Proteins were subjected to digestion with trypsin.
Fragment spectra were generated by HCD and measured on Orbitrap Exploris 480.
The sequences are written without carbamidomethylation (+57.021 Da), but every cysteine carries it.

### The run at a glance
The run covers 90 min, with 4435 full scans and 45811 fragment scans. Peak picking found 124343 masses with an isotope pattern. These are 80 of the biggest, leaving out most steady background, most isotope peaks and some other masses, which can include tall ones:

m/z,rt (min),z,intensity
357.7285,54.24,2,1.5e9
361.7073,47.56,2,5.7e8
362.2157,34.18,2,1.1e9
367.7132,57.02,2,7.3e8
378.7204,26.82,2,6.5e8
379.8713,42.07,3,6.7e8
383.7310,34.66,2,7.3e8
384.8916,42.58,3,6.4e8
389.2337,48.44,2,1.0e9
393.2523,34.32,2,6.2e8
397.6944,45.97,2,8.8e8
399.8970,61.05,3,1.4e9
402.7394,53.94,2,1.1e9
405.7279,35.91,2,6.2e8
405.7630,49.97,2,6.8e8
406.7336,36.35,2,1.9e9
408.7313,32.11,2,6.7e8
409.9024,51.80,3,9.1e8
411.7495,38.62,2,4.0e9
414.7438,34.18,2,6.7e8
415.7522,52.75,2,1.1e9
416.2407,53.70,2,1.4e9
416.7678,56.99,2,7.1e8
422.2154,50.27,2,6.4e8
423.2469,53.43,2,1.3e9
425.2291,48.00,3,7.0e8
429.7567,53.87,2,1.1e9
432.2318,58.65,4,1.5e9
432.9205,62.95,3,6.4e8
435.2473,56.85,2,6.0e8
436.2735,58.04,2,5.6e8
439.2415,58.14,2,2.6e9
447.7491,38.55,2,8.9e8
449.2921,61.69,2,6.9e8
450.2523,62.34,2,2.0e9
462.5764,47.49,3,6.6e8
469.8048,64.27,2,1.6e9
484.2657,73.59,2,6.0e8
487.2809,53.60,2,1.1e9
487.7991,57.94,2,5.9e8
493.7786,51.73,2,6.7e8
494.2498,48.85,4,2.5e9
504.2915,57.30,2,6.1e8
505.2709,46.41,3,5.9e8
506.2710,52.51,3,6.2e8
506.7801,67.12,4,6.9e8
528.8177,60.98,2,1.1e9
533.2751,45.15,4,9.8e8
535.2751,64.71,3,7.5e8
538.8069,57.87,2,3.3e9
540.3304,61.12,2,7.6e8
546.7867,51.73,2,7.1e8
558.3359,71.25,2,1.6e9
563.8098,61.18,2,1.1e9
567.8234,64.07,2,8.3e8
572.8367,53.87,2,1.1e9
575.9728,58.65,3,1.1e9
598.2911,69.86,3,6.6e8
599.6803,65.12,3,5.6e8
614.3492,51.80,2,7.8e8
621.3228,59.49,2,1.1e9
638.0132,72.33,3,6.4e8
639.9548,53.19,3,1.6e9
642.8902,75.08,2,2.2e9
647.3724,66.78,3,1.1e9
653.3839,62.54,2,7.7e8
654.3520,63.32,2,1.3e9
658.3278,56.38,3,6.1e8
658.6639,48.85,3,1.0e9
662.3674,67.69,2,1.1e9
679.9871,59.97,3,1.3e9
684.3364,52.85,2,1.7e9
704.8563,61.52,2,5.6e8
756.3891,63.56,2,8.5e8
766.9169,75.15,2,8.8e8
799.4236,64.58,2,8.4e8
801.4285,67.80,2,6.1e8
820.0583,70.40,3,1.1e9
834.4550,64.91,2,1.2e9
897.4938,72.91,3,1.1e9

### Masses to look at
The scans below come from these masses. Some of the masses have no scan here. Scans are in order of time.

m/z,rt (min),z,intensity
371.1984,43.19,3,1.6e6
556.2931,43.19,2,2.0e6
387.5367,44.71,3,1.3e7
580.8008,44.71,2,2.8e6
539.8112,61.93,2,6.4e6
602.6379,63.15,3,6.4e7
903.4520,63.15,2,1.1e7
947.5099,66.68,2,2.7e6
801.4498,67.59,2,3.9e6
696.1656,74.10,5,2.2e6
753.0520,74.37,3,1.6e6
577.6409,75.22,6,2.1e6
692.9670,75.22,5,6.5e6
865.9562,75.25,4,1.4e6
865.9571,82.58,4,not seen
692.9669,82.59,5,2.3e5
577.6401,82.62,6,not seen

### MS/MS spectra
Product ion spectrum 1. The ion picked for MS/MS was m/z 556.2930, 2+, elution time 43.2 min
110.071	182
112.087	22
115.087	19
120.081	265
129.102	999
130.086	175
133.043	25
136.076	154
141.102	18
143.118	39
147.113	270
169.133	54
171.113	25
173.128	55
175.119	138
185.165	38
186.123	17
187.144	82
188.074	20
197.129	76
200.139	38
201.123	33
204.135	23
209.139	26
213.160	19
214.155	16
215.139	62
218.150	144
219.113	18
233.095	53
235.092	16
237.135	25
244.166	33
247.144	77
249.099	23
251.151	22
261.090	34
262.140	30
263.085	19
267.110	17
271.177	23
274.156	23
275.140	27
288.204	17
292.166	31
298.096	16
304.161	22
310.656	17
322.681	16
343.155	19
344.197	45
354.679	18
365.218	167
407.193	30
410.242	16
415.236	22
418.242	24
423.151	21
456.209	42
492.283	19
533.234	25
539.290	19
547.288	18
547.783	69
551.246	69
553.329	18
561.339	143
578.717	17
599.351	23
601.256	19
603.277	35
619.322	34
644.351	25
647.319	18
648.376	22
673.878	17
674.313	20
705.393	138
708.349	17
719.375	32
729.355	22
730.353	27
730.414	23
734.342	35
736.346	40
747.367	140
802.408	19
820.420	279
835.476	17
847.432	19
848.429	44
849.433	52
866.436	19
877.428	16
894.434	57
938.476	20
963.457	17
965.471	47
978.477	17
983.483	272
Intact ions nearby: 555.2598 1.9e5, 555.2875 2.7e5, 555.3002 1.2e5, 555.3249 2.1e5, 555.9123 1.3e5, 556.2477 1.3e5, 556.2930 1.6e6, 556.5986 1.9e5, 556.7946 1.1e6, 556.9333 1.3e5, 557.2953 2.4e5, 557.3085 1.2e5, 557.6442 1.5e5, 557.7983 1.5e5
Peak annotations:
* 147.113 = y1
* 218.150 = y2
* 365.218 = y3
* 561.339 = y5
* 648.376 = y6
* 705.393 = y7
* 820.420 = y8
* 983.483 = y9
* 292.166 = b2
* 407.193 = b3
* 551.246 = b5
* 747.367 = b7
* 894.434 = b8
* 965.471 = b9
* 129.102 = y1-H2O
* 130.086 = y1-NH3
* 200.139 = y2-H2O
* 201.123 = y2-NH3
* 344.197 = y7-H2O++
* 802.408 = y8-H2O
* 274.156 = b2-H2O
* 275.140 = b2-NH3
* 533.234 = b5-H2O
* 729.355 = b7-H2O
* 719.375 = a7
* 866.436 = a8
* 547.288 = precursor-H2O++
* 547.783 = precursor-NH3++
* 169.133 = PV-CO internal
* 197.129 = PV internal
* 219.113 = FA internal
* 247.144 = VF internal
* 415.236 = PVFA internal
* 423.151 = YDGS internal
* 120.081 = imm F
* 136.076 = imm Y
Peptide call: KYDGSPVFAK
Certainty: 99%

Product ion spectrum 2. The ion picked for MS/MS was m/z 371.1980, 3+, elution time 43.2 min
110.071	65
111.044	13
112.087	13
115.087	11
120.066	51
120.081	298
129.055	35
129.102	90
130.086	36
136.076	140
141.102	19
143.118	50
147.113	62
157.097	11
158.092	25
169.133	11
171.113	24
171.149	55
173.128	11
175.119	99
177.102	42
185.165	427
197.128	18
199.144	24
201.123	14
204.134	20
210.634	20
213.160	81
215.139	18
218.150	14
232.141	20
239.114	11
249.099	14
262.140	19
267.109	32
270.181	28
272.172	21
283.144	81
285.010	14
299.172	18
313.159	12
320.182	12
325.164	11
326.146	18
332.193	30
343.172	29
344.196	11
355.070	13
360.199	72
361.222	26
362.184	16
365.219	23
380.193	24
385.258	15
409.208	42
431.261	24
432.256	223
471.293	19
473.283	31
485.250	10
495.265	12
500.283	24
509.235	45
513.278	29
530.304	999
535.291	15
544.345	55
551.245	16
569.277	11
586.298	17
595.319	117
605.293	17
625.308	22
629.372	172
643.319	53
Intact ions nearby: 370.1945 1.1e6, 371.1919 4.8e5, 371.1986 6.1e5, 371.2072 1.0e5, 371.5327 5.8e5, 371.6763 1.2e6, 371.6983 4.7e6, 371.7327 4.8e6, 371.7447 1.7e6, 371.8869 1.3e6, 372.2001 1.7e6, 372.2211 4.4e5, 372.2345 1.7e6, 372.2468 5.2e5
Peak annotations:
* 147.113 = y1
* 218.150 = y2
* 365.219 = y3
* 551.245 = b5
* 129.102 = y1-H2O
* 130.086 = y1-NH3
* 201.123 = y2-NH3
* 344.196 = y7-H2O++
* 120.081 = imm F
* 136.076 = imm Y
Peptide call: KYDGSPVFAK
Certainty: 40%

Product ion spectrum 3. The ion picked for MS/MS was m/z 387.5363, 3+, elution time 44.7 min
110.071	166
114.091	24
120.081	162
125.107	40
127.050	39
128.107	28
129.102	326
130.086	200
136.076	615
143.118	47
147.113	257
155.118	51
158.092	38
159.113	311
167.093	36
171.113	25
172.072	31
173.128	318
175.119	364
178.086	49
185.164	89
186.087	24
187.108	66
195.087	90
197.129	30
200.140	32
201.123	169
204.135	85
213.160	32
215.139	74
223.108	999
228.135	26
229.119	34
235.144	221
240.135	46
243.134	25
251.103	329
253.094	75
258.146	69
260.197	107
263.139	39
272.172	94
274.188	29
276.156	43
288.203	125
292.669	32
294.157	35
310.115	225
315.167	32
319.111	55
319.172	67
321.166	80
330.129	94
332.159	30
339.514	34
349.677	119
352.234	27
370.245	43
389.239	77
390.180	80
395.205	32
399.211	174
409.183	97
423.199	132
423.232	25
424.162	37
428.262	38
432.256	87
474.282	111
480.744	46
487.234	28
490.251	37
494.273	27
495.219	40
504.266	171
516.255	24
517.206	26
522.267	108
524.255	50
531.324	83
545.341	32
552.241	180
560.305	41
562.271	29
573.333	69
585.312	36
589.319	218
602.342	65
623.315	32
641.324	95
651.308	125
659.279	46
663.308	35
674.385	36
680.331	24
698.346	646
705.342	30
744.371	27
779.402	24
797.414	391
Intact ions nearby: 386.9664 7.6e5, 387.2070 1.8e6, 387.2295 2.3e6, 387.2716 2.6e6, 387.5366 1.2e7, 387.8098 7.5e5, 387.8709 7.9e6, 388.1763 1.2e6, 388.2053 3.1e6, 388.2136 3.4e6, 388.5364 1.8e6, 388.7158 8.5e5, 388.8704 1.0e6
Peak annotations:
* 147.113 = y1
* 276.156 = y2
* 389.239 = y3
* 504.266 = y4
* 641.324 = y5
* 321.166 = y5++
* 698.346 = y6
* 349.677 = y6++
* 797.414 = y7
* 399.211 = y7++
* 480.744 = y8++
* 524.255 = y9++
* 201.123 = b2
* 129.102 = y1-H2O
* 130.086 = y1-NH3
* 258.146 = y2-H2O
* 487.234 = y4-NH3
* 623.315 = y5-H2O
* 680.331 = y6-H2O
* 779.402 = y7-H2O
* 173.128 = a2
* 294.157 = VGH internal
* 310.115 = GHD internal
* 409.183 = VGHD internal
* 423.199 = GHDL internal
* 495.219 = HDLE internal
* 110.071 = imm H
* 136.076 = imm Y
Peptide call: LSYVGHDLEK
Certainty: 99%

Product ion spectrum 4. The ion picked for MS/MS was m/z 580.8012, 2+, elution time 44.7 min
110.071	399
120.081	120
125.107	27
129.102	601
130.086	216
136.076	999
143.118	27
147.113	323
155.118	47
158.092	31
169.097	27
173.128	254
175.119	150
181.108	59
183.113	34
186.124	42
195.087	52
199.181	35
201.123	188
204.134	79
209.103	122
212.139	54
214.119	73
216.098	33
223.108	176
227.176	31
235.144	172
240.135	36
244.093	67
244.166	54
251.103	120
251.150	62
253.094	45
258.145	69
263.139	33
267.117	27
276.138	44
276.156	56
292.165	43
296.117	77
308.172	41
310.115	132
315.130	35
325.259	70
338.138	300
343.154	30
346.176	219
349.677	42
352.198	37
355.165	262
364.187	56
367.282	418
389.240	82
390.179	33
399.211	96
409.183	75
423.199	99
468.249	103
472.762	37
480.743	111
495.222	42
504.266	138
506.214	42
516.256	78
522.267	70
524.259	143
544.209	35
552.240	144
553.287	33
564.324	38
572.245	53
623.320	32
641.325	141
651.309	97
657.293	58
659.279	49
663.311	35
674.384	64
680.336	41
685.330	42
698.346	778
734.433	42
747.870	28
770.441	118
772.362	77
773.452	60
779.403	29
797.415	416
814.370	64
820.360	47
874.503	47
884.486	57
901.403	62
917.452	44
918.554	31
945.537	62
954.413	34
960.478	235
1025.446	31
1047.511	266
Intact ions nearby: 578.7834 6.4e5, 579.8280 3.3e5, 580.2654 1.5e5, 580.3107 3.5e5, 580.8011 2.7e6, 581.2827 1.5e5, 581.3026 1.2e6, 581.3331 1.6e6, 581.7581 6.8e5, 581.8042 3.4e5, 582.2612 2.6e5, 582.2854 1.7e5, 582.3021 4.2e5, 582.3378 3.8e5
Same neutral mass as scan 3, at another charge and at about the same time. Shared peaks include scan 3's y4, y5, y6, y6++, y7, y7++, y8++ and y9++.
Peak annotations:
* 147.113 = y1
* 276.156 = y2
* 389.240 = y3
* 504.266 = y4
* 641.325 = y5
* 698.346 = y6
* 349.677 = y6++
* 797.415 = y7
* 399.211 = y7++
* 960.478 = y8
* 480.743 = y8++
* 1047.511 = y9
* 524.259 = y9++
* 201.123 = b2
* 364.187 = b3
* 772.362 = b7
* 129.102 = y1-H2O
* 130.086 = y1-NH3
* 258.145 = y2-H2O
* 623.320 = y5-H2O
* 680.336 = y6-H2O
* 779.403 = y7-H2O
* 183.113 = b2-H2O
* 346.176 = b3-H2O
* 173.128 = a2
* 195.087 = GH internal
* 223.108 = SY-CO internal
* 235.144 = YV-CO internal
* 251.103 = SY internal
* 253.094 = HD internal
* 263.139 = YV internal
* 310.115 = GHD internal
* 409.183 = VGHD internal
* 423.199 = GHDL internal
* 495.222 = HDLE internal
* 110.071 = imm H
* 136.076 = imm Y
Peptide call: LSYVGHDLEK
Certainty: 99%

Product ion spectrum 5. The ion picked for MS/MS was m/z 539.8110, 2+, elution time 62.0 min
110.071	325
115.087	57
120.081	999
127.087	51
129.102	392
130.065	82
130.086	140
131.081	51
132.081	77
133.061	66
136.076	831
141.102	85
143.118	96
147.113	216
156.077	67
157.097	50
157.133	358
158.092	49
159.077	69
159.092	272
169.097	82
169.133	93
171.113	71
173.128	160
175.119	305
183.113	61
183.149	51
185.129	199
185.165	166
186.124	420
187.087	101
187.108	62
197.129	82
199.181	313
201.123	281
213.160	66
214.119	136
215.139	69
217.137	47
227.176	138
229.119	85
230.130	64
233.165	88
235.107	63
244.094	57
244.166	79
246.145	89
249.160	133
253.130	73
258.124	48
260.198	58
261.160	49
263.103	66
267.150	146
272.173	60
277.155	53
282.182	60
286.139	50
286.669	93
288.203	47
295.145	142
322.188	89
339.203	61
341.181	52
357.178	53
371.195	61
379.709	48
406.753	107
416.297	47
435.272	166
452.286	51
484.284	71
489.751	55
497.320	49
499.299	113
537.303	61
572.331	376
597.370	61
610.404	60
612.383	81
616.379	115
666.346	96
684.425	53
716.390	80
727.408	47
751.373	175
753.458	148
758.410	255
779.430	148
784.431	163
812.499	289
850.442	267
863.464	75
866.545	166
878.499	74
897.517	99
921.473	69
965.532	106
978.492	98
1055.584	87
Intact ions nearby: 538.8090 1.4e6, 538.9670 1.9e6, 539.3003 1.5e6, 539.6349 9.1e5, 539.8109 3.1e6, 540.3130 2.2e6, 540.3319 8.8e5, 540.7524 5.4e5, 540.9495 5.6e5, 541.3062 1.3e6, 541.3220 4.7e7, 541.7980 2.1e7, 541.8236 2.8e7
Peak annotations:
* 147.113 = y1
* 260.198 = y2
* 537.303 = y4
* 666.346 = y5
* 779.430 = y6
* 878.499 = y7
* 965.532 = y8
* 201.123 = b2
* 129.102 = y1-H2O
* 130.086 = y1-NH3
* 183.113 = b2-H2O
* 282.182 = b3-H2O
* 173.128 = a2
* 136.076 = imm Y
Peptide call: LSVLENYLK
Certainty: 98%

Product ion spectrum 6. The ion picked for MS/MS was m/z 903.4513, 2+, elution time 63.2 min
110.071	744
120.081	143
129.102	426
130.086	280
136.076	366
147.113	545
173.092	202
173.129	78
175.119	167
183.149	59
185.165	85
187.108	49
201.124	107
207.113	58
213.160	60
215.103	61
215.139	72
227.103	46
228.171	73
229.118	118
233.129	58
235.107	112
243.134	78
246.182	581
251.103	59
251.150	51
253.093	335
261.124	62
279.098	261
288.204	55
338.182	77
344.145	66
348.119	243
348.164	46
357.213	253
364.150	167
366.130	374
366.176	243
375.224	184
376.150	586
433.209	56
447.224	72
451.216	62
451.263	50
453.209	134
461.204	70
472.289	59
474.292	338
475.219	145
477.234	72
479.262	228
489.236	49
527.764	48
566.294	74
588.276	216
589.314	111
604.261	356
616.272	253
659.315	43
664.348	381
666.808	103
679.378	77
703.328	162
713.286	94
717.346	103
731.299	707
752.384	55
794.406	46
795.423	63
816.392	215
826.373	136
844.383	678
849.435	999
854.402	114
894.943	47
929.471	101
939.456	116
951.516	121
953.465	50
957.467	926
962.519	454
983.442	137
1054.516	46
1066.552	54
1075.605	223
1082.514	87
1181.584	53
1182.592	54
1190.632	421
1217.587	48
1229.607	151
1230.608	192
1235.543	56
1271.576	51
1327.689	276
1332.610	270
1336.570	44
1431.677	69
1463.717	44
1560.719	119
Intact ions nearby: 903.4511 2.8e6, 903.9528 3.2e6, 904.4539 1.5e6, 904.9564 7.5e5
Peak annotations:
* 147.113 = y1
* 246.182 = y2
* 375.224 = y3
* 474.292 = y4
* 589.314 = y5
* 752.384 = y6
* 849.435 = y7
* 962.519 = y8
* 1075.605 = y9
* 1190.632 = y10
* 1327.689 = y11
* 664.348 = y11++
* 279.098 = b2
* 366.130 = b3
* 616.272 = b5
* 731.299 = b6
* 844.383 = b7
* 957.467 = b8
* 1054.516 = b9
* 527.764 = b9++
* 1217.587 = b10
* 1332.610 = b11
* 666.808 = b11++
* 1431.677 = b12
* 1560.719 = b13
* 129.102 = y1-H2O
* 130.086 = y1-NH3
* 228.171 = y2-H2O
* 357.213 = y3-H2O
* 348.119 = b3-H2O
* 461.204 = b4-H2O
* 713.286 = b6-H2O
* 826.373 = b7-H2O
* 939.456 = b8-H2O
* 251.103 = a2
* 588.276 = a5
* 816.392 = a7
* 929.471 = a8
* 894.943 = precursor-NH3++
* 173.129 = SI-CO internal
* 187.108 = DV-CO internal
* 201.124 = SI internal
* 215.103 = DV internal
* 229.118 = DI internal
* 233.129 = PY-CO internal
* 251.150 = IH internal
* 253.093 = HD internal
* 261.124 = PY internal
* 338.182 = SIH internal
* 344.145 = DVE internal
* 366.176 = IHD internal
* 376.150 = PYD internal
* 453.209 = DSIH internal
* 475.219 = PYDV internal
* 479.262 = IHDI internal
* 489.236 = LPYD internal
* 604.261 = PYDVE internal
* 703.328 = PYDVEV internal
* 110.071 = imm H
* 136.076 = imm Y
Peptide call: YDSIHDILPYDVEVK
Certainty: 99%

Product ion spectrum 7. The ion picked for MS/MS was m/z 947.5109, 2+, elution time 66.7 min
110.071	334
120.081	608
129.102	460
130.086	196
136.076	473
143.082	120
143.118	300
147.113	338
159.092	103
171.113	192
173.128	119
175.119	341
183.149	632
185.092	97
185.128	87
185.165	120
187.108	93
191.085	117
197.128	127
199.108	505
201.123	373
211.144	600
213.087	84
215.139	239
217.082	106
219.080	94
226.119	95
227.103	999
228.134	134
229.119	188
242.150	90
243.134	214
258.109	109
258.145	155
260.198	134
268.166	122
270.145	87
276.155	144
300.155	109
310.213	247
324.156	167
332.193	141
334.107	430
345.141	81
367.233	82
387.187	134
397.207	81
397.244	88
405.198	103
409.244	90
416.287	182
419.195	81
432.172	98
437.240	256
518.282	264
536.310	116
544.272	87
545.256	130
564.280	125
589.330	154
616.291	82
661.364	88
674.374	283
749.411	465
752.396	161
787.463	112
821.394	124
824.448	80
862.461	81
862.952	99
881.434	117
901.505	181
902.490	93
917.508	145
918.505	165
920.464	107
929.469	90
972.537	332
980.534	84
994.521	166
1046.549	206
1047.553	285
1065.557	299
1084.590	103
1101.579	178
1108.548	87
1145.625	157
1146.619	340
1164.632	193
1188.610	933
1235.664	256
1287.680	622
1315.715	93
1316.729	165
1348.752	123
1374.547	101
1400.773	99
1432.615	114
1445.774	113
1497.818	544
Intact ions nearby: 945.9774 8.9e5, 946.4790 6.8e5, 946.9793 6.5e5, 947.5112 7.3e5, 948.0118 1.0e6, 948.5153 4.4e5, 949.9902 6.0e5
Peak annotations:
* 147.113 = y1
* 276.155 = y2
* 405.198 = y3
* 518.282 = y4
* 674.374 = y6
* 787.463 = y7
* 901.505 = y8
* 972.537 = y9
* 1101.579 = y10
* 1188.610 = y11
* 1287.680 = y12
* 1400.773 = y13
* 1497.818 = y14
* 749.411 = y14++
* 862.461 = y16++
* 171.113 = b2
* 268.166 = b3
* 397.207 = b4
* 129.102 = y1-H2O
* 130.086 = y1-NH3
* 258.145 = y2-H2O
* 387.187 = y3-H2O
* 589.330 = b6-H2O
* 143.118 = a2
* 310.213 = PIV internal
* 324.156 = PEP internal
* 397.244 = PIVS internal
* 437.240 = IPEP internal
* 536.310 = PEPIV internal
Peptide call: GIPEPIVSEANLGVIEEK
Certainty: 99%

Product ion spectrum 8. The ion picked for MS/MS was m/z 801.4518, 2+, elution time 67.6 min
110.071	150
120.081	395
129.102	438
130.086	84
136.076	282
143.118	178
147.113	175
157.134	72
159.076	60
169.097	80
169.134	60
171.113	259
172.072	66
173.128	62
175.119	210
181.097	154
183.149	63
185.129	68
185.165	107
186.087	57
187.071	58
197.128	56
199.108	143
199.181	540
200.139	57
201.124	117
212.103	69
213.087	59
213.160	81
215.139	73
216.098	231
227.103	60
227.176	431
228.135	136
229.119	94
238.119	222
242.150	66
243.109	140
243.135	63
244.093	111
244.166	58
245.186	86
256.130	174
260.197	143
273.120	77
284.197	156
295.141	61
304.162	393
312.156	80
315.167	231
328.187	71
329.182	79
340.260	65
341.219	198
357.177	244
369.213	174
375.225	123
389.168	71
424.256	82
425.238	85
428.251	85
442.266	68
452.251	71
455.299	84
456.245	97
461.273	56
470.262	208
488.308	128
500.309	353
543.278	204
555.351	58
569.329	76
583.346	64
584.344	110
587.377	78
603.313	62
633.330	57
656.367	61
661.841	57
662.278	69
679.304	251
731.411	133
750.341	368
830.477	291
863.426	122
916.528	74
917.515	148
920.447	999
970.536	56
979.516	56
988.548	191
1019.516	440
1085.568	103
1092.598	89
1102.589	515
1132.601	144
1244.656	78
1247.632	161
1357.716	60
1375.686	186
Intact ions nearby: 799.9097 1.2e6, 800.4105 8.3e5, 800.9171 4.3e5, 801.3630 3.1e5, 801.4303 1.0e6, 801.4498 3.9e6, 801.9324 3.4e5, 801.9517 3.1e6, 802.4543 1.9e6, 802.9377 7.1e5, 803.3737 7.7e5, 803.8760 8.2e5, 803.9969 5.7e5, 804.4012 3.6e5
Peak annotations:
* 245.186 = y2
* 500.309 = y5
* 455.299 = b4
* 584.344 = b5
* 731.411 = b6
* 830.477 = b7
* 917.515 = b8
* 988.548 = b9
* 1102.589 = b10
* 1357.716 = b13
* 227.176 = y2-H2O
* 284.197 = y3-H2O
* 970.536 = b9-H2O
* 1085.568 = b10-NH3
* 120.081 = imm F
Peptide call: KVQVEFVSANPTGLL
Certainty: 99%

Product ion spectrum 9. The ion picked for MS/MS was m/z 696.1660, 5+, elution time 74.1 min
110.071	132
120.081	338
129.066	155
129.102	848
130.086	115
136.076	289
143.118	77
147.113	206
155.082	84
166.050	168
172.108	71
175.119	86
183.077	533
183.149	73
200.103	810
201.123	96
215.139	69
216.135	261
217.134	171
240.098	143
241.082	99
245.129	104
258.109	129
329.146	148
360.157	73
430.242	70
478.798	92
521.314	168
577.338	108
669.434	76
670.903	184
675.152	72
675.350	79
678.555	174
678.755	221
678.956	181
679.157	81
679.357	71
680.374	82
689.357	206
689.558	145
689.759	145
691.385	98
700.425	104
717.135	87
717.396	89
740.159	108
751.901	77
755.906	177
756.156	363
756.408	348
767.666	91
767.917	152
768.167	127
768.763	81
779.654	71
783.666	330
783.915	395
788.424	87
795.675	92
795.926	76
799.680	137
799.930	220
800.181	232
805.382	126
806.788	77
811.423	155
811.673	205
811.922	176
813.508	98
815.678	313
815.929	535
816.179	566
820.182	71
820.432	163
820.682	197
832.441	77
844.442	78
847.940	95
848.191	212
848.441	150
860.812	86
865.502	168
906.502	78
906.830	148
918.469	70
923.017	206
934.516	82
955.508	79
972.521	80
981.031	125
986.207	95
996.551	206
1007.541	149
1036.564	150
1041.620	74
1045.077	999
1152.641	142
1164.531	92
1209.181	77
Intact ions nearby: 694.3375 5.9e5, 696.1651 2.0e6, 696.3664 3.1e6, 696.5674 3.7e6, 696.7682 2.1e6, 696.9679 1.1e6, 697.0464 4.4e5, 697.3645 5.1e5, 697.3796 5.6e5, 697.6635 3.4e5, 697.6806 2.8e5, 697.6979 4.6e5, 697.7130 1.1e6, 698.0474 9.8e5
Peak annotations:
* 147.113 = y1
* 478.798 = y8++
* 670.903 = y11++
* 865.502 = y14++
* 577.338 = y14+++
* 923.017 = y15++
* 996.551 = y16++
* 1045.077 = y17++
* 1152.641 = y19++
* 768.763 = y19+++
* 1209.181 = y20++
* 860.812 = y21+++
* 906.502 = y22+++
* 955.508 = y23+++
* 1007.541 = y25+++
* 200.103 = b2
* 329.146 = b3
* 129.102 = y1-H2O
* 130.086 = y1-NH3
* 1036.564 = y17-NH3++
* 183.077 = b2-NH3
* 172.108 = a2
* 360.157 = PFD internal
* 110.071 = imm H
* 120.081 = imm F
* 136.076 = imm Y
* 906.830 = y22+++ M+1
Peptide call: AQEQGVM[+15.9949]HYISKPFDLFELRDVVRDLLNK
Certainty: 99%

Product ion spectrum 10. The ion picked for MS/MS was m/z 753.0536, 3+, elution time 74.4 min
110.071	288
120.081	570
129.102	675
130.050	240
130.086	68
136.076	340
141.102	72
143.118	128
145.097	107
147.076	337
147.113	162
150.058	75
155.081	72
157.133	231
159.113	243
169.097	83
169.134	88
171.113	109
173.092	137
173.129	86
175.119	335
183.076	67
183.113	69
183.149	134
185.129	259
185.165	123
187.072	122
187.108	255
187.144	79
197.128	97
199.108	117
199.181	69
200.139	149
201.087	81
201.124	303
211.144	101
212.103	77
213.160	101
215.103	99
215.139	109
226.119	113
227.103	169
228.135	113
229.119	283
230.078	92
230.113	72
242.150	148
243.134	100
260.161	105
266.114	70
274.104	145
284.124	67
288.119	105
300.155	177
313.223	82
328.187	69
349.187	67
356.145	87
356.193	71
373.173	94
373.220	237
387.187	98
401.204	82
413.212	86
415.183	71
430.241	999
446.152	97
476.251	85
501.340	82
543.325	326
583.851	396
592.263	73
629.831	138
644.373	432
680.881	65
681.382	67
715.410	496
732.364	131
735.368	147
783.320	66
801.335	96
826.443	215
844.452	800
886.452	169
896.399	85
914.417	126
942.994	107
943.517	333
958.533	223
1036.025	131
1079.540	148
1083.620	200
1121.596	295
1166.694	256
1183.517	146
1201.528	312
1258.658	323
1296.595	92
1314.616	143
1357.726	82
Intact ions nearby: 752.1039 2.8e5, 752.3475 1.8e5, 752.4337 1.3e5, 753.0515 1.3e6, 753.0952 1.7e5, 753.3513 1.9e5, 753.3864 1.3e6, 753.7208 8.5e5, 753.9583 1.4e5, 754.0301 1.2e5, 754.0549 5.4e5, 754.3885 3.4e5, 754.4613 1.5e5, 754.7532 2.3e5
Peak annotations:
* 175.119 = y1
* 732.364 = y6
* 958.533 = y8
* 1121.596 = y9
* 1258.658 = y10
* 629.831 = y10++
* 1357.726 = y11
* 886.452 = y15++
* 942.994 = y16++
* 1036.025 = y18++
* 1079.540 = y19++
* 187.108 = b2
* 373.173 = b4
* 169.097 = b2-H2O
* 226.119 = b3-H2O
* 159.113 = a2
* 110.071 = imm H
* 136.076 = imm Y
Peptide call: VSGEIADDLVHYLLNSEQVR
Certainty: 99%

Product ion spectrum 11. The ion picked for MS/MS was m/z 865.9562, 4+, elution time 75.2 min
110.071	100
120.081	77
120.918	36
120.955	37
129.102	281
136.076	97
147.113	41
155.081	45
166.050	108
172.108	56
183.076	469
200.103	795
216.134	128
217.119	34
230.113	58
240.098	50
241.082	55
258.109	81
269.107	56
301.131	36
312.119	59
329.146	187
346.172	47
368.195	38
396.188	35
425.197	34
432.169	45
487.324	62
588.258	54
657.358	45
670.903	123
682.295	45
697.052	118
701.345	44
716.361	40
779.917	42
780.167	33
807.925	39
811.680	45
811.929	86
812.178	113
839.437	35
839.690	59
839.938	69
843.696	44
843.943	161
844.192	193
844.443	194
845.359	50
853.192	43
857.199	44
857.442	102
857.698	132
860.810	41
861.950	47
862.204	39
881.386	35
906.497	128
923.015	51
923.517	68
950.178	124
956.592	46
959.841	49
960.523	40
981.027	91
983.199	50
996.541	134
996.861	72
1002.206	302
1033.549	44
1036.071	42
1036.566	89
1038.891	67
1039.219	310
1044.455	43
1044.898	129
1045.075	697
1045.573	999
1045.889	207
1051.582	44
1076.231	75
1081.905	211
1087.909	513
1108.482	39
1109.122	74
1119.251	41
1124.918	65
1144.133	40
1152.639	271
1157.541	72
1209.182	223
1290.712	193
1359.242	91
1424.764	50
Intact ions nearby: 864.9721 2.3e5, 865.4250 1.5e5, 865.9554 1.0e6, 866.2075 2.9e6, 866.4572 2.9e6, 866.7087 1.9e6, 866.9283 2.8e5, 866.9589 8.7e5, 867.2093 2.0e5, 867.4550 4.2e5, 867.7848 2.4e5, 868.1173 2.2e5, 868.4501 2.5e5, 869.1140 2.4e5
Compared with scan 9, this peptide measures about 16.00 Da lighter. Recurring here: that scan's y11++, y15++, y16++, y17++, y19++, y20++, y21+++ and y22+++. Shifted by that mass, divided by the ion's charge: that scan's y23+++ to 950.178, y25+++ to 1002.206.
Peak annotations:
* 147.113 = y1
* 487.324 = y4
* 956.592 = y8
* 670.903 = y11++
* 923.015 = y15++
* 996.541 = y16++
* 1045.075 = y17++
* 697.052 = y17+++
* 1109.122 = y18++
* 1152.639 = y19++
* 1209.182 = y20++
* 1290.712 = y21++
* 860.810 = y21+++
* 1359.242 = y22++
* 906.497 = y22+++
* 1424.764 = y23++
* 950.178 = y23+++
* 983.199 = y24+++
* 1002.206 = y25+++
* 1044.898 = y26+++
* 1087.909 = y27+++
* 200.103 = b2
* 329.146 = b3
* 881.386 = b8
* 1044.455 = b9
* 1157.541 = b10
* 129.102 = y1-H2O
* 1036.071 = y17-H2O++
* 1036.566 = y17-NH3++
* 1144.133 = y19-NH3++
* 183.076 = b2-NH3
* 312.119 = b3-NH3
* 172.108 = a2
* 216.134 = SK internal
* 230.113 = QE-CO internal
* 240.098 = QE-H2O internal
* 258.109 = QE internal
* 269.107 = MH internal
* 301.131 = HY internal
* 425.197 = GVMH internal
* 432.169 = MHY internal
* 110.071 = imm H
* 120.081 = imm F
* 136.076 = imm Y
* 923.517 = y15++ M+1
* 1045.573 = y17++ M+1
Peptide call: AQEQGVMHYISKPFDLFELRDVVRDLLNK
Certainty: 99%

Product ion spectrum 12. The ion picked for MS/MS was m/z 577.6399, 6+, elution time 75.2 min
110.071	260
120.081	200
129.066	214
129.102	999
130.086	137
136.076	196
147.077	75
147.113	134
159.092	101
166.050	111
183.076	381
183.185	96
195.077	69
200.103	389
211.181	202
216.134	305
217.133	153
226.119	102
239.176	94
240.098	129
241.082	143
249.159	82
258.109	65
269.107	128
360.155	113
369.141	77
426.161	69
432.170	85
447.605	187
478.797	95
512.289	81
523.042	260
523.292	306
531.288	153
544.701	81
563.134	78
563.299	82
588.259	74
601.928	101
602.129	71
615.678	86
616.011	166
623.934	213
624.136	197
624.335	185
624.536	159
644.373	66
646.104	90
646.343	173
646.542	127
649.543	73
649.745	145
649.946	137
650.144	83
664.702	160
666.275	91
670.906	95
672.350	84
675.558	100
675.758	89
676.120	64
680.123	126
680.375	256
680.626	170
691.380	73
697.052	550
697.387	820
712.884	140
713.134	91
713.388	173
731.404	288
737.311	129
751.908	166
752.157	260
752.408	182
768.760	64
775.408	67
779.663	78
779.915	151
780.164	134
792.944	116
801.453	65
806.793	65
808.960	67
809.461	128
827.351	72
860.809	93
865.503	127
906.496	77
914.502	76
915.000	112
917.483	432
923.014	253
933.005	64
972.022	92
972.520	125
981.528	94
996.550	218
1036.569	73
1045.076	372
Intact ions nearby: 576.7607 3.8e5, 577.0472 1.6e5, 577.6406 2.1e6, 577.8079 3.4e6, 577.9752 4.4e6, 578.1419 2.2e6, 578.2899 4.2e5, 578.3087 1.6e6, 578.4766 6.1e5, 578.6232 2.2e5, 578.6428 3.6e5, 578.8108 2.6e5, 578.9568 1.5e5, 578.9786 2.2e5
The same neutral mass as scan 11, at another charge and at about the same time. Shared peaks include that scan's y1, y11++, y15++, y16++, y17++, y17+++, y21+++ and y22+++.
Peak annotations:
* 147.113 = y1
* 478.797 = y8++
* 670.906 = y11++
* 447.605 = y11+++
* 808.960 = y13++
* 865.503 = y14++
* 923.014 = y15++
* 615.678 = y15+++
* 996.550 = y16++
* 664.702 = y16+++
* 1045.076 = y17++
* 697.052 = y17+++
* 768.760 = y19+++
* 860.809 = y21+++
* 906.496 = y22+++
* 200.103 = b2
* 129.102 = y1-H2O
* 130.086 = y1-NH3
* 914.502 = y15-NH3++
* 1036.569 = y17-NH3++
* 183.076 = b2-NH3
* 360.155 = PFD internal
* 432.170 = MHY internal
* 110.071 = imm H
* 120.081 = imm F
* 136.076 = imm Y
* 616.011 = y15+++ M+1
* 697.387 = y17+++ M+1
* 809.461 = y13++ M+1
* 915.000 = y15-NH3++ M+1
Peptide call: AQEQGVMHYISKPFDLFELRDVVRDLLNK
Certainty: 90%

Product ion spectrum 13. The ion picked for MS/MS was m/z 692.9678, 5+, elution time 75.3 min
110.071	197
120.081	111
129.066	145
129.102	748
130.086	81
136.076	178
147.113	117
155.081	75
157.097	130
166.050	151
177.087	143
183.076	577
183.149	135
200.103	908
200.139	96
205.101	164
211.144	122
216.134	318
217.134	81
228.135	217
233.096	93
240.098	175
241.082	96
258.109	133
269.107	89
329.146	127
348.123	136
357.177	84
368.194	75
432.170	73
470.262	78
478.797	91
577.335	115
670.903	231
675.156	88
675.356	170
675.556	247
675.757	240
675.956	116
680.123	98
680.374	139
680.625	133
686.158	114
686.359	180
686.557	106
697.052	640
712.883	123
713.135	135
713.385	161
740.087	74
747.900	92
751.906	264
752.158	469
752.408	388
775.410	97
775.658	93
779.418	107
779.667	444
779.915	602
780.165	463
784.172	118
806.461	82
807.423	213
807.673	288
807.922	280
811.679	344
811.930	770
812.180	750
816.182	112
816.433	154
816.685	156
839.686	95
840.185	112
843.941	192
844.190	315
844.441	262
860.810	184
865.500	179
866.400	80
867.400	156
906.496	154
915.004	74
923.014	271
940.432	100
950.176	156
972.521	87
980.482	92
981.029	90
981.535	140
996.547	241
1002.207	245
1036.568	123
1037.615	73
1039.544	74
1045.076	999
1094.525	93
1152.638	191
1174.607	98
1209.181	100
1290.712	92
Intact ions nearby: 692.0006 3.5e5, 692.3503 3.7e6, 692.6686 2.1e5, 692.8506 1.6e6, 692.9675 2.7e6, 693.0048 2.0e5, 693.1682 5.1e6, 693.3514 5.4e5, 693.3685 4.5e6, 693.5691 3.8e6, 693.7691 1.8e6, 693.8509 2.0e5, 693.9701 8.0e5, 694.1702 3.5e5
The same neutral mass as scan 12, in a different charge state and at about the same time. The peaks in common include scan 12's y11++, y14++, y15++, y16++, y17++, y17+++, y21+++ and y22+++.
Peak annotations:
* 147.113 = y1
* 478.797 = y8++
* 670.903 = y11++
* 865.500 = y14++
* 577.335 = y14+++
* 923.014 = y15++
* 996.547 = y16++
* 1045.076 = y17++
* 697.052 = y17+++
* 1152.638 = y19++
* 1209.181 = y20++
* 806.461 = y20+++
* 1290.712 = y21++
* 860.810 = y21+++
* 906.496 = y22+++
* 950.176 = y23+++
* 1002.207 = y25+++
* 200.103 = b2
* 329.146 = b3
* 129.102 = y1-H2O
* 130.086 = y1-NH3
* 1036.568 = y17-NH3++
* 183.076 = b2-NH3
* 432.170 = MHY internal
* 110.071 = imm H
* 120.081 = imm F
* 136.076 = imm Y
Peptide call: AQEQGVMHYISKPFDLFELRDVVRDLLNK
Certainty: 99%

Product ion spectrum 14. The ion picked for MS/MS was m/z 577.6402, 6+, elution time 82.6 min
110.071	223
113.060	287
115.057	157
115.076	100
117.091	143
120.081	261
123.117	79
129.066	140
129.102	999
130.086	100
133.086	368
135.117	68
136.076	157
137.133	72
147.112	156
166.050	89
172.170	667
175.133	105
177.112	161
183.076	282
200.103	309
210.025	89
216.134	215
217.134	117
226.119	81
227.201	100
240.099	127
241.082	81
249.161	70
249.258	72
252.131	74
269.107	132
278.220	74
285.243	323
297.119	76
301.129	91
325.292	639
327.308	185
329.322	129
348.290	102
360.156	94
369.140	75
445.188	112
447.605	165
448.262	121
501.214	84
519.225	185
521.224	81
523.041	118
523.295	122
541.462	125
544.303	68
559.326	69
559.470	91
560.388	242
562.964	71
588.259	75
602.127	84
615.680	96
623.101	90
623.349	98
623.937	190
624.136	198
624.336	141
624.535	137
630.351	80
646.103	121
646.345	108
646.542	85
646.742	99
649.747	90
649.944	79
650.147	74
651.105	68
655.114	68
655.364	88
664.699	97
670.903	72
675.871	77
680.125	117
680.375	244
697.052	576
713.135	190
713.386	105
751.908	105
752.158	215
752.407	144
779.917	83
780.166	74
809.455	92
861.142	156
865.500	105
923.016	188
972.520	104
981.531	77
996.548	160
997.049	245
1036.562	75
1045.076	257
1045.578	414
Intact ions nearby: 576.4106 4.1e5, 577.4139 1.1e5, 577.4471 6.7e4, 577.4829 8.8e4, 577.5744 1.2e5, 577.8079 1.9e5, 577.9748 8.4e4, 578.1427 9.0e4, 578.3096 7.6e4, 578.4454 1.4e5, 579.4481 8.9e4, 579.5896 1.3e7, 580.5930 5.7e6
Same precursor as scan 12, but 7 min later. Shared peaks include scan 12's y11+++, y14++, y15++, y15+++, y16++, y16+++, y17++ and y17+++.
Peak annotations:
* 147.112 = y1
* 670.903 = y11++
* 447.605 = y11+++
* 865.500 = y14++
* 923.016 = y15++
* 615.680 = y15+++
* 996.548 = y16++
* 664.699 = y16+++
* 1045.076 = y17++
* 697.052 = y17+++
* 200.103 = b2
* 129.102 = y1-H2O
* 130.086 = y1-NH3
* 1036.562 = y17-NH3++
* 183.076 = b2-NH3
* 360.156 = PFD internal
* 110.071 = imm H
* 120.081 = imm F
* 136.076 = imm Y
* 997.049 = y16++ M+1
* 1045.578 = y17++ M+1
Peptide call: AQEQGVMHYISKPFDLFELRDVVRDLLNK
Certainty: 90%

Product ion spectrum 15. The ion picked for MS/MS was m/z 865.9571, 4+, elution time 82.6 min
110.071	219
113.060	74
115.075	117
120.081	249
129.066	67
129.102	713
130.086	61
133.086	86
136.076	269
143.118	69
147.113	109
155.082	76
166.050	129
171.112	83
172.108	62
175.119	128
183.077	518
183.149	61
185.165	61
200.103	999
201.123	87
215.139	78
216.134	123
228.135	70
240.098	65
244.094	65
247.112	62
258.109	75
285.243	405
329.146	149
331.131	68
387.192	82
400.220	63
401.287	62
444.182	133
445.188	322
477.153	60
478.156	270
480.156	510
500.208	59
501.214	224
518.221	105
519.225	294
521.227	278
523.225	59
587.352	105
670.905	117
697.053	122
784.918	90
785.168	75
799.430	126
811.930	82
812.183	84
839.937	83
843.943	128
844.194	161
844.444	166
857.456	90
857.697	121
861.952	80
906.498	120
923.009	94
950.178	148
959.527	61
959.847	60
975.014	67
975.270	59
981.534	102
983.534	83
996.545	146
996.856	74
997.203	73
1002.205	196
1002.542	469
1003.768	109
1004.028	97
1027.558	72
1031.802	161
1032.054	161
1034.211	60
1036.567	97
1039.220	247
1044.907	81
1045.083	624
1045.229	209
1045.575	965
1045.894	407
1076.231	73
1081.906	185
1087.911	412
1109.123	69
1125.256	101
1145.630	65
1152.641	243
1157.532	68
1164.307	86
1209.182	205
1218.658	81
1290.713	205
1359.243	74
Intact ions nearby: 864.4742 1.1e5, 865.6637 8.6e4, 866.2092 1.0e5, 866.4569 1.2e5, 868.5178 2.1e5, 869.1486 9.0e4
The same neutral mass as scan 14, in a different charge state and at about the same time. Recurring here: scan 14's b2, y1, y11++, y15++, y16++, y17++ and y17+++.
Peak annotations:
* 147.113 = y1
* 670.905 = y11++
* 923.009 = y15++
* 996.545 = y16++
* 1045.083 = y17++
* 697.053 = y17+++
* 1109.123 = y18++
* 1152.641 = y19++
* 1209.182 = y20++
* 1290.713 = y21++
* 1359.243 = y22++
* 906.498 = y22+++
* 950.178 = y23+++
* 1002.205 = y25+++
* 1087.911 = y27+++
* 200.103 = b2
* 329.146 = b3
* 1157.532 = b10
* 129.102 = y1-H2O
* 130.086 = y1-NH3
* 1036.567 = y17-NH3++
* 183.077 = b2-NH3
* 172.108 = a2
* 110.071 = imm H
* 120.081 = imm F
* 136.076 = imm Y
* 1002.542 = y25+++ M+1
Peptide call: AQEQGVMHYISKPFDLFELRDVVRDLLNK
Certainty: 99%

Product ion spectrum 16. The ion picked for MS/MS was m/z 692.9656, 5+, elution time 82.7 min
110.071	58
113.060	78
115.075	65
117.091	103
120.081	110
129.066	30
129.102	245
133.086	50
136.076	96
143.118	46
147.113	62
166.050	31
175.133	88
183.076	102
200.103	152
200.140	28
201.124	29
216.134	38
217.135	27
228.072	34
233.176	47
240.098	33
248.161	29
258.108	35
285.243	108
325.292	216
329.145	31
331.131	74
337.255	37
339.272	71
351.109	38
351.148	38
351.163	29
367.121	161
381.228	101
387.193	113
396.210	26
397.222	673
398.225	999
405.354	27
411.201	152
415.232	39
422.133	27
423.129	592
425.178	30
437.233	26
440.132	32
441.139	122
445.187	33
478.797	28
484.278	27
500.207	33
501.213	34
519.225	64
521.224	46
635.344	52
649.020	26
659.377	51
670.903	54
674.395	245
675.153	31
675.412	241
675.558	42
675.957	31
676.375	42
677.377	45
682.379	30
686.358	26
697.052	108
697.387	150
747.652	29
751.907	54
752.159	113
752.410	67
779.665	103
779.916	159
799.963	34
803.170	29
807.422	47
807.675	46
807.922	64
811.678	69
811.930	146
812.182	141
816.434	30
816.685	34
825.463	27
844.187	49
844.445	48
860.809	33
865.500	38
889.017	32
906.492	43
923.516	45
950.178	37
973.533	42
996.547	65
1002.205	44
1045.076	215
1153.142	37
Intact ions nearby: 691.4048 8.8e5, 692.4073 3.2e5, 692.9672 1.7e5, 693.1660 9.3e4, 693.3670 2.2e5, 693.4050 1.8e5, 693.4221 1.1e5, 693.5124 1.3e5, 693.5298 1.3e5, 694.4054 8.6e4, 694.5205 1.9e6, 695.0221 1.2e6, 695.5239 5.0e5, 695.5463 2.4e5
Same neutral mass as scan 11, in a different charge state, but 7 min later. Shared peaks include that scan's y11++, y16++, y17++, y17+++, y21+++, y22+++, y23+++ and y25+++.
Peak annotations:
* 147.113 = y1
* 478.797 = y8++
* 670.903 = y11++
* 865.500 = y14++
* 996.547 = y16++
* 1045.076 = y17++
* 697.052 = y17+++
* 860.809 = y21+++
* 906.492 = y22+++
* 950.178 = y23+++
* 1002.205 = y25+++
* 200.103 = b2
* 329.145 = b3
* 129.102 = y1-H2O
* 183.076 = b2-NH3
* 110.071 = imm H
* 120.081 = imm F
* 136.076 = imm Y
* 697.387 = y17+++ M+1
Peptide call: AQEQGVMHYISKPFDLFELRDVVRDLLNK
Certainty: 90%

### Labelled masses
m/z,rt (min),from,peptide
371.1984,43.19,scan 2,KYDGSPVFAK (only a guess)
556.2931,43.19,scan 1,KYDGSPVFAK
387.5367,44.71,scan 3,LSYVGHDLEK
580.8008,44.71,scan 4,LSYVGHDLEK
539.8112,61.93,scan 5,LSVLENYLK
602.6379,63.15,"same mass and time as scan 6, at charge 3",YDSIHDILPYDVEVK
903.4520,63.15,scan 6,YDSIHDILPYDVEVK
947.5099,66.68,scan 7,GIPEPIVSEANLGVIEEK
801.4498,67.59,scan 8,KVQVEFVSANPTGLL
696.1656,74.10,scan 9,AQEQGVM[+15.9949]HYISKPFDLFELRDVVRDLLNK
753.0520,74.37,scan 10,VSGEIADDLVHYLLNSEQVR
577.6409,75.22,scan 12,AQEQGVMHYISKPFDLFELRDVVRDLLNK
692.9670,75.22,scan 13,AQEQGVMHYISKPFDLFELRDVVRDLLNK
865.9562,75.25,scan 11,AQEQGVMHYISKPFDLFELRDVVRDLLNK
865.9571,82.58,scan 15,AQEQGVMHYISKPFDLFELRDVVRDLLNK
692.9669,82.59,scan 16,AQEQGVMHYISKPFDLFELRDVVRDLLNK
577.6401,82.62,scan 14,AQEQGVMHYISKPFDLFELRDVVRDLLNK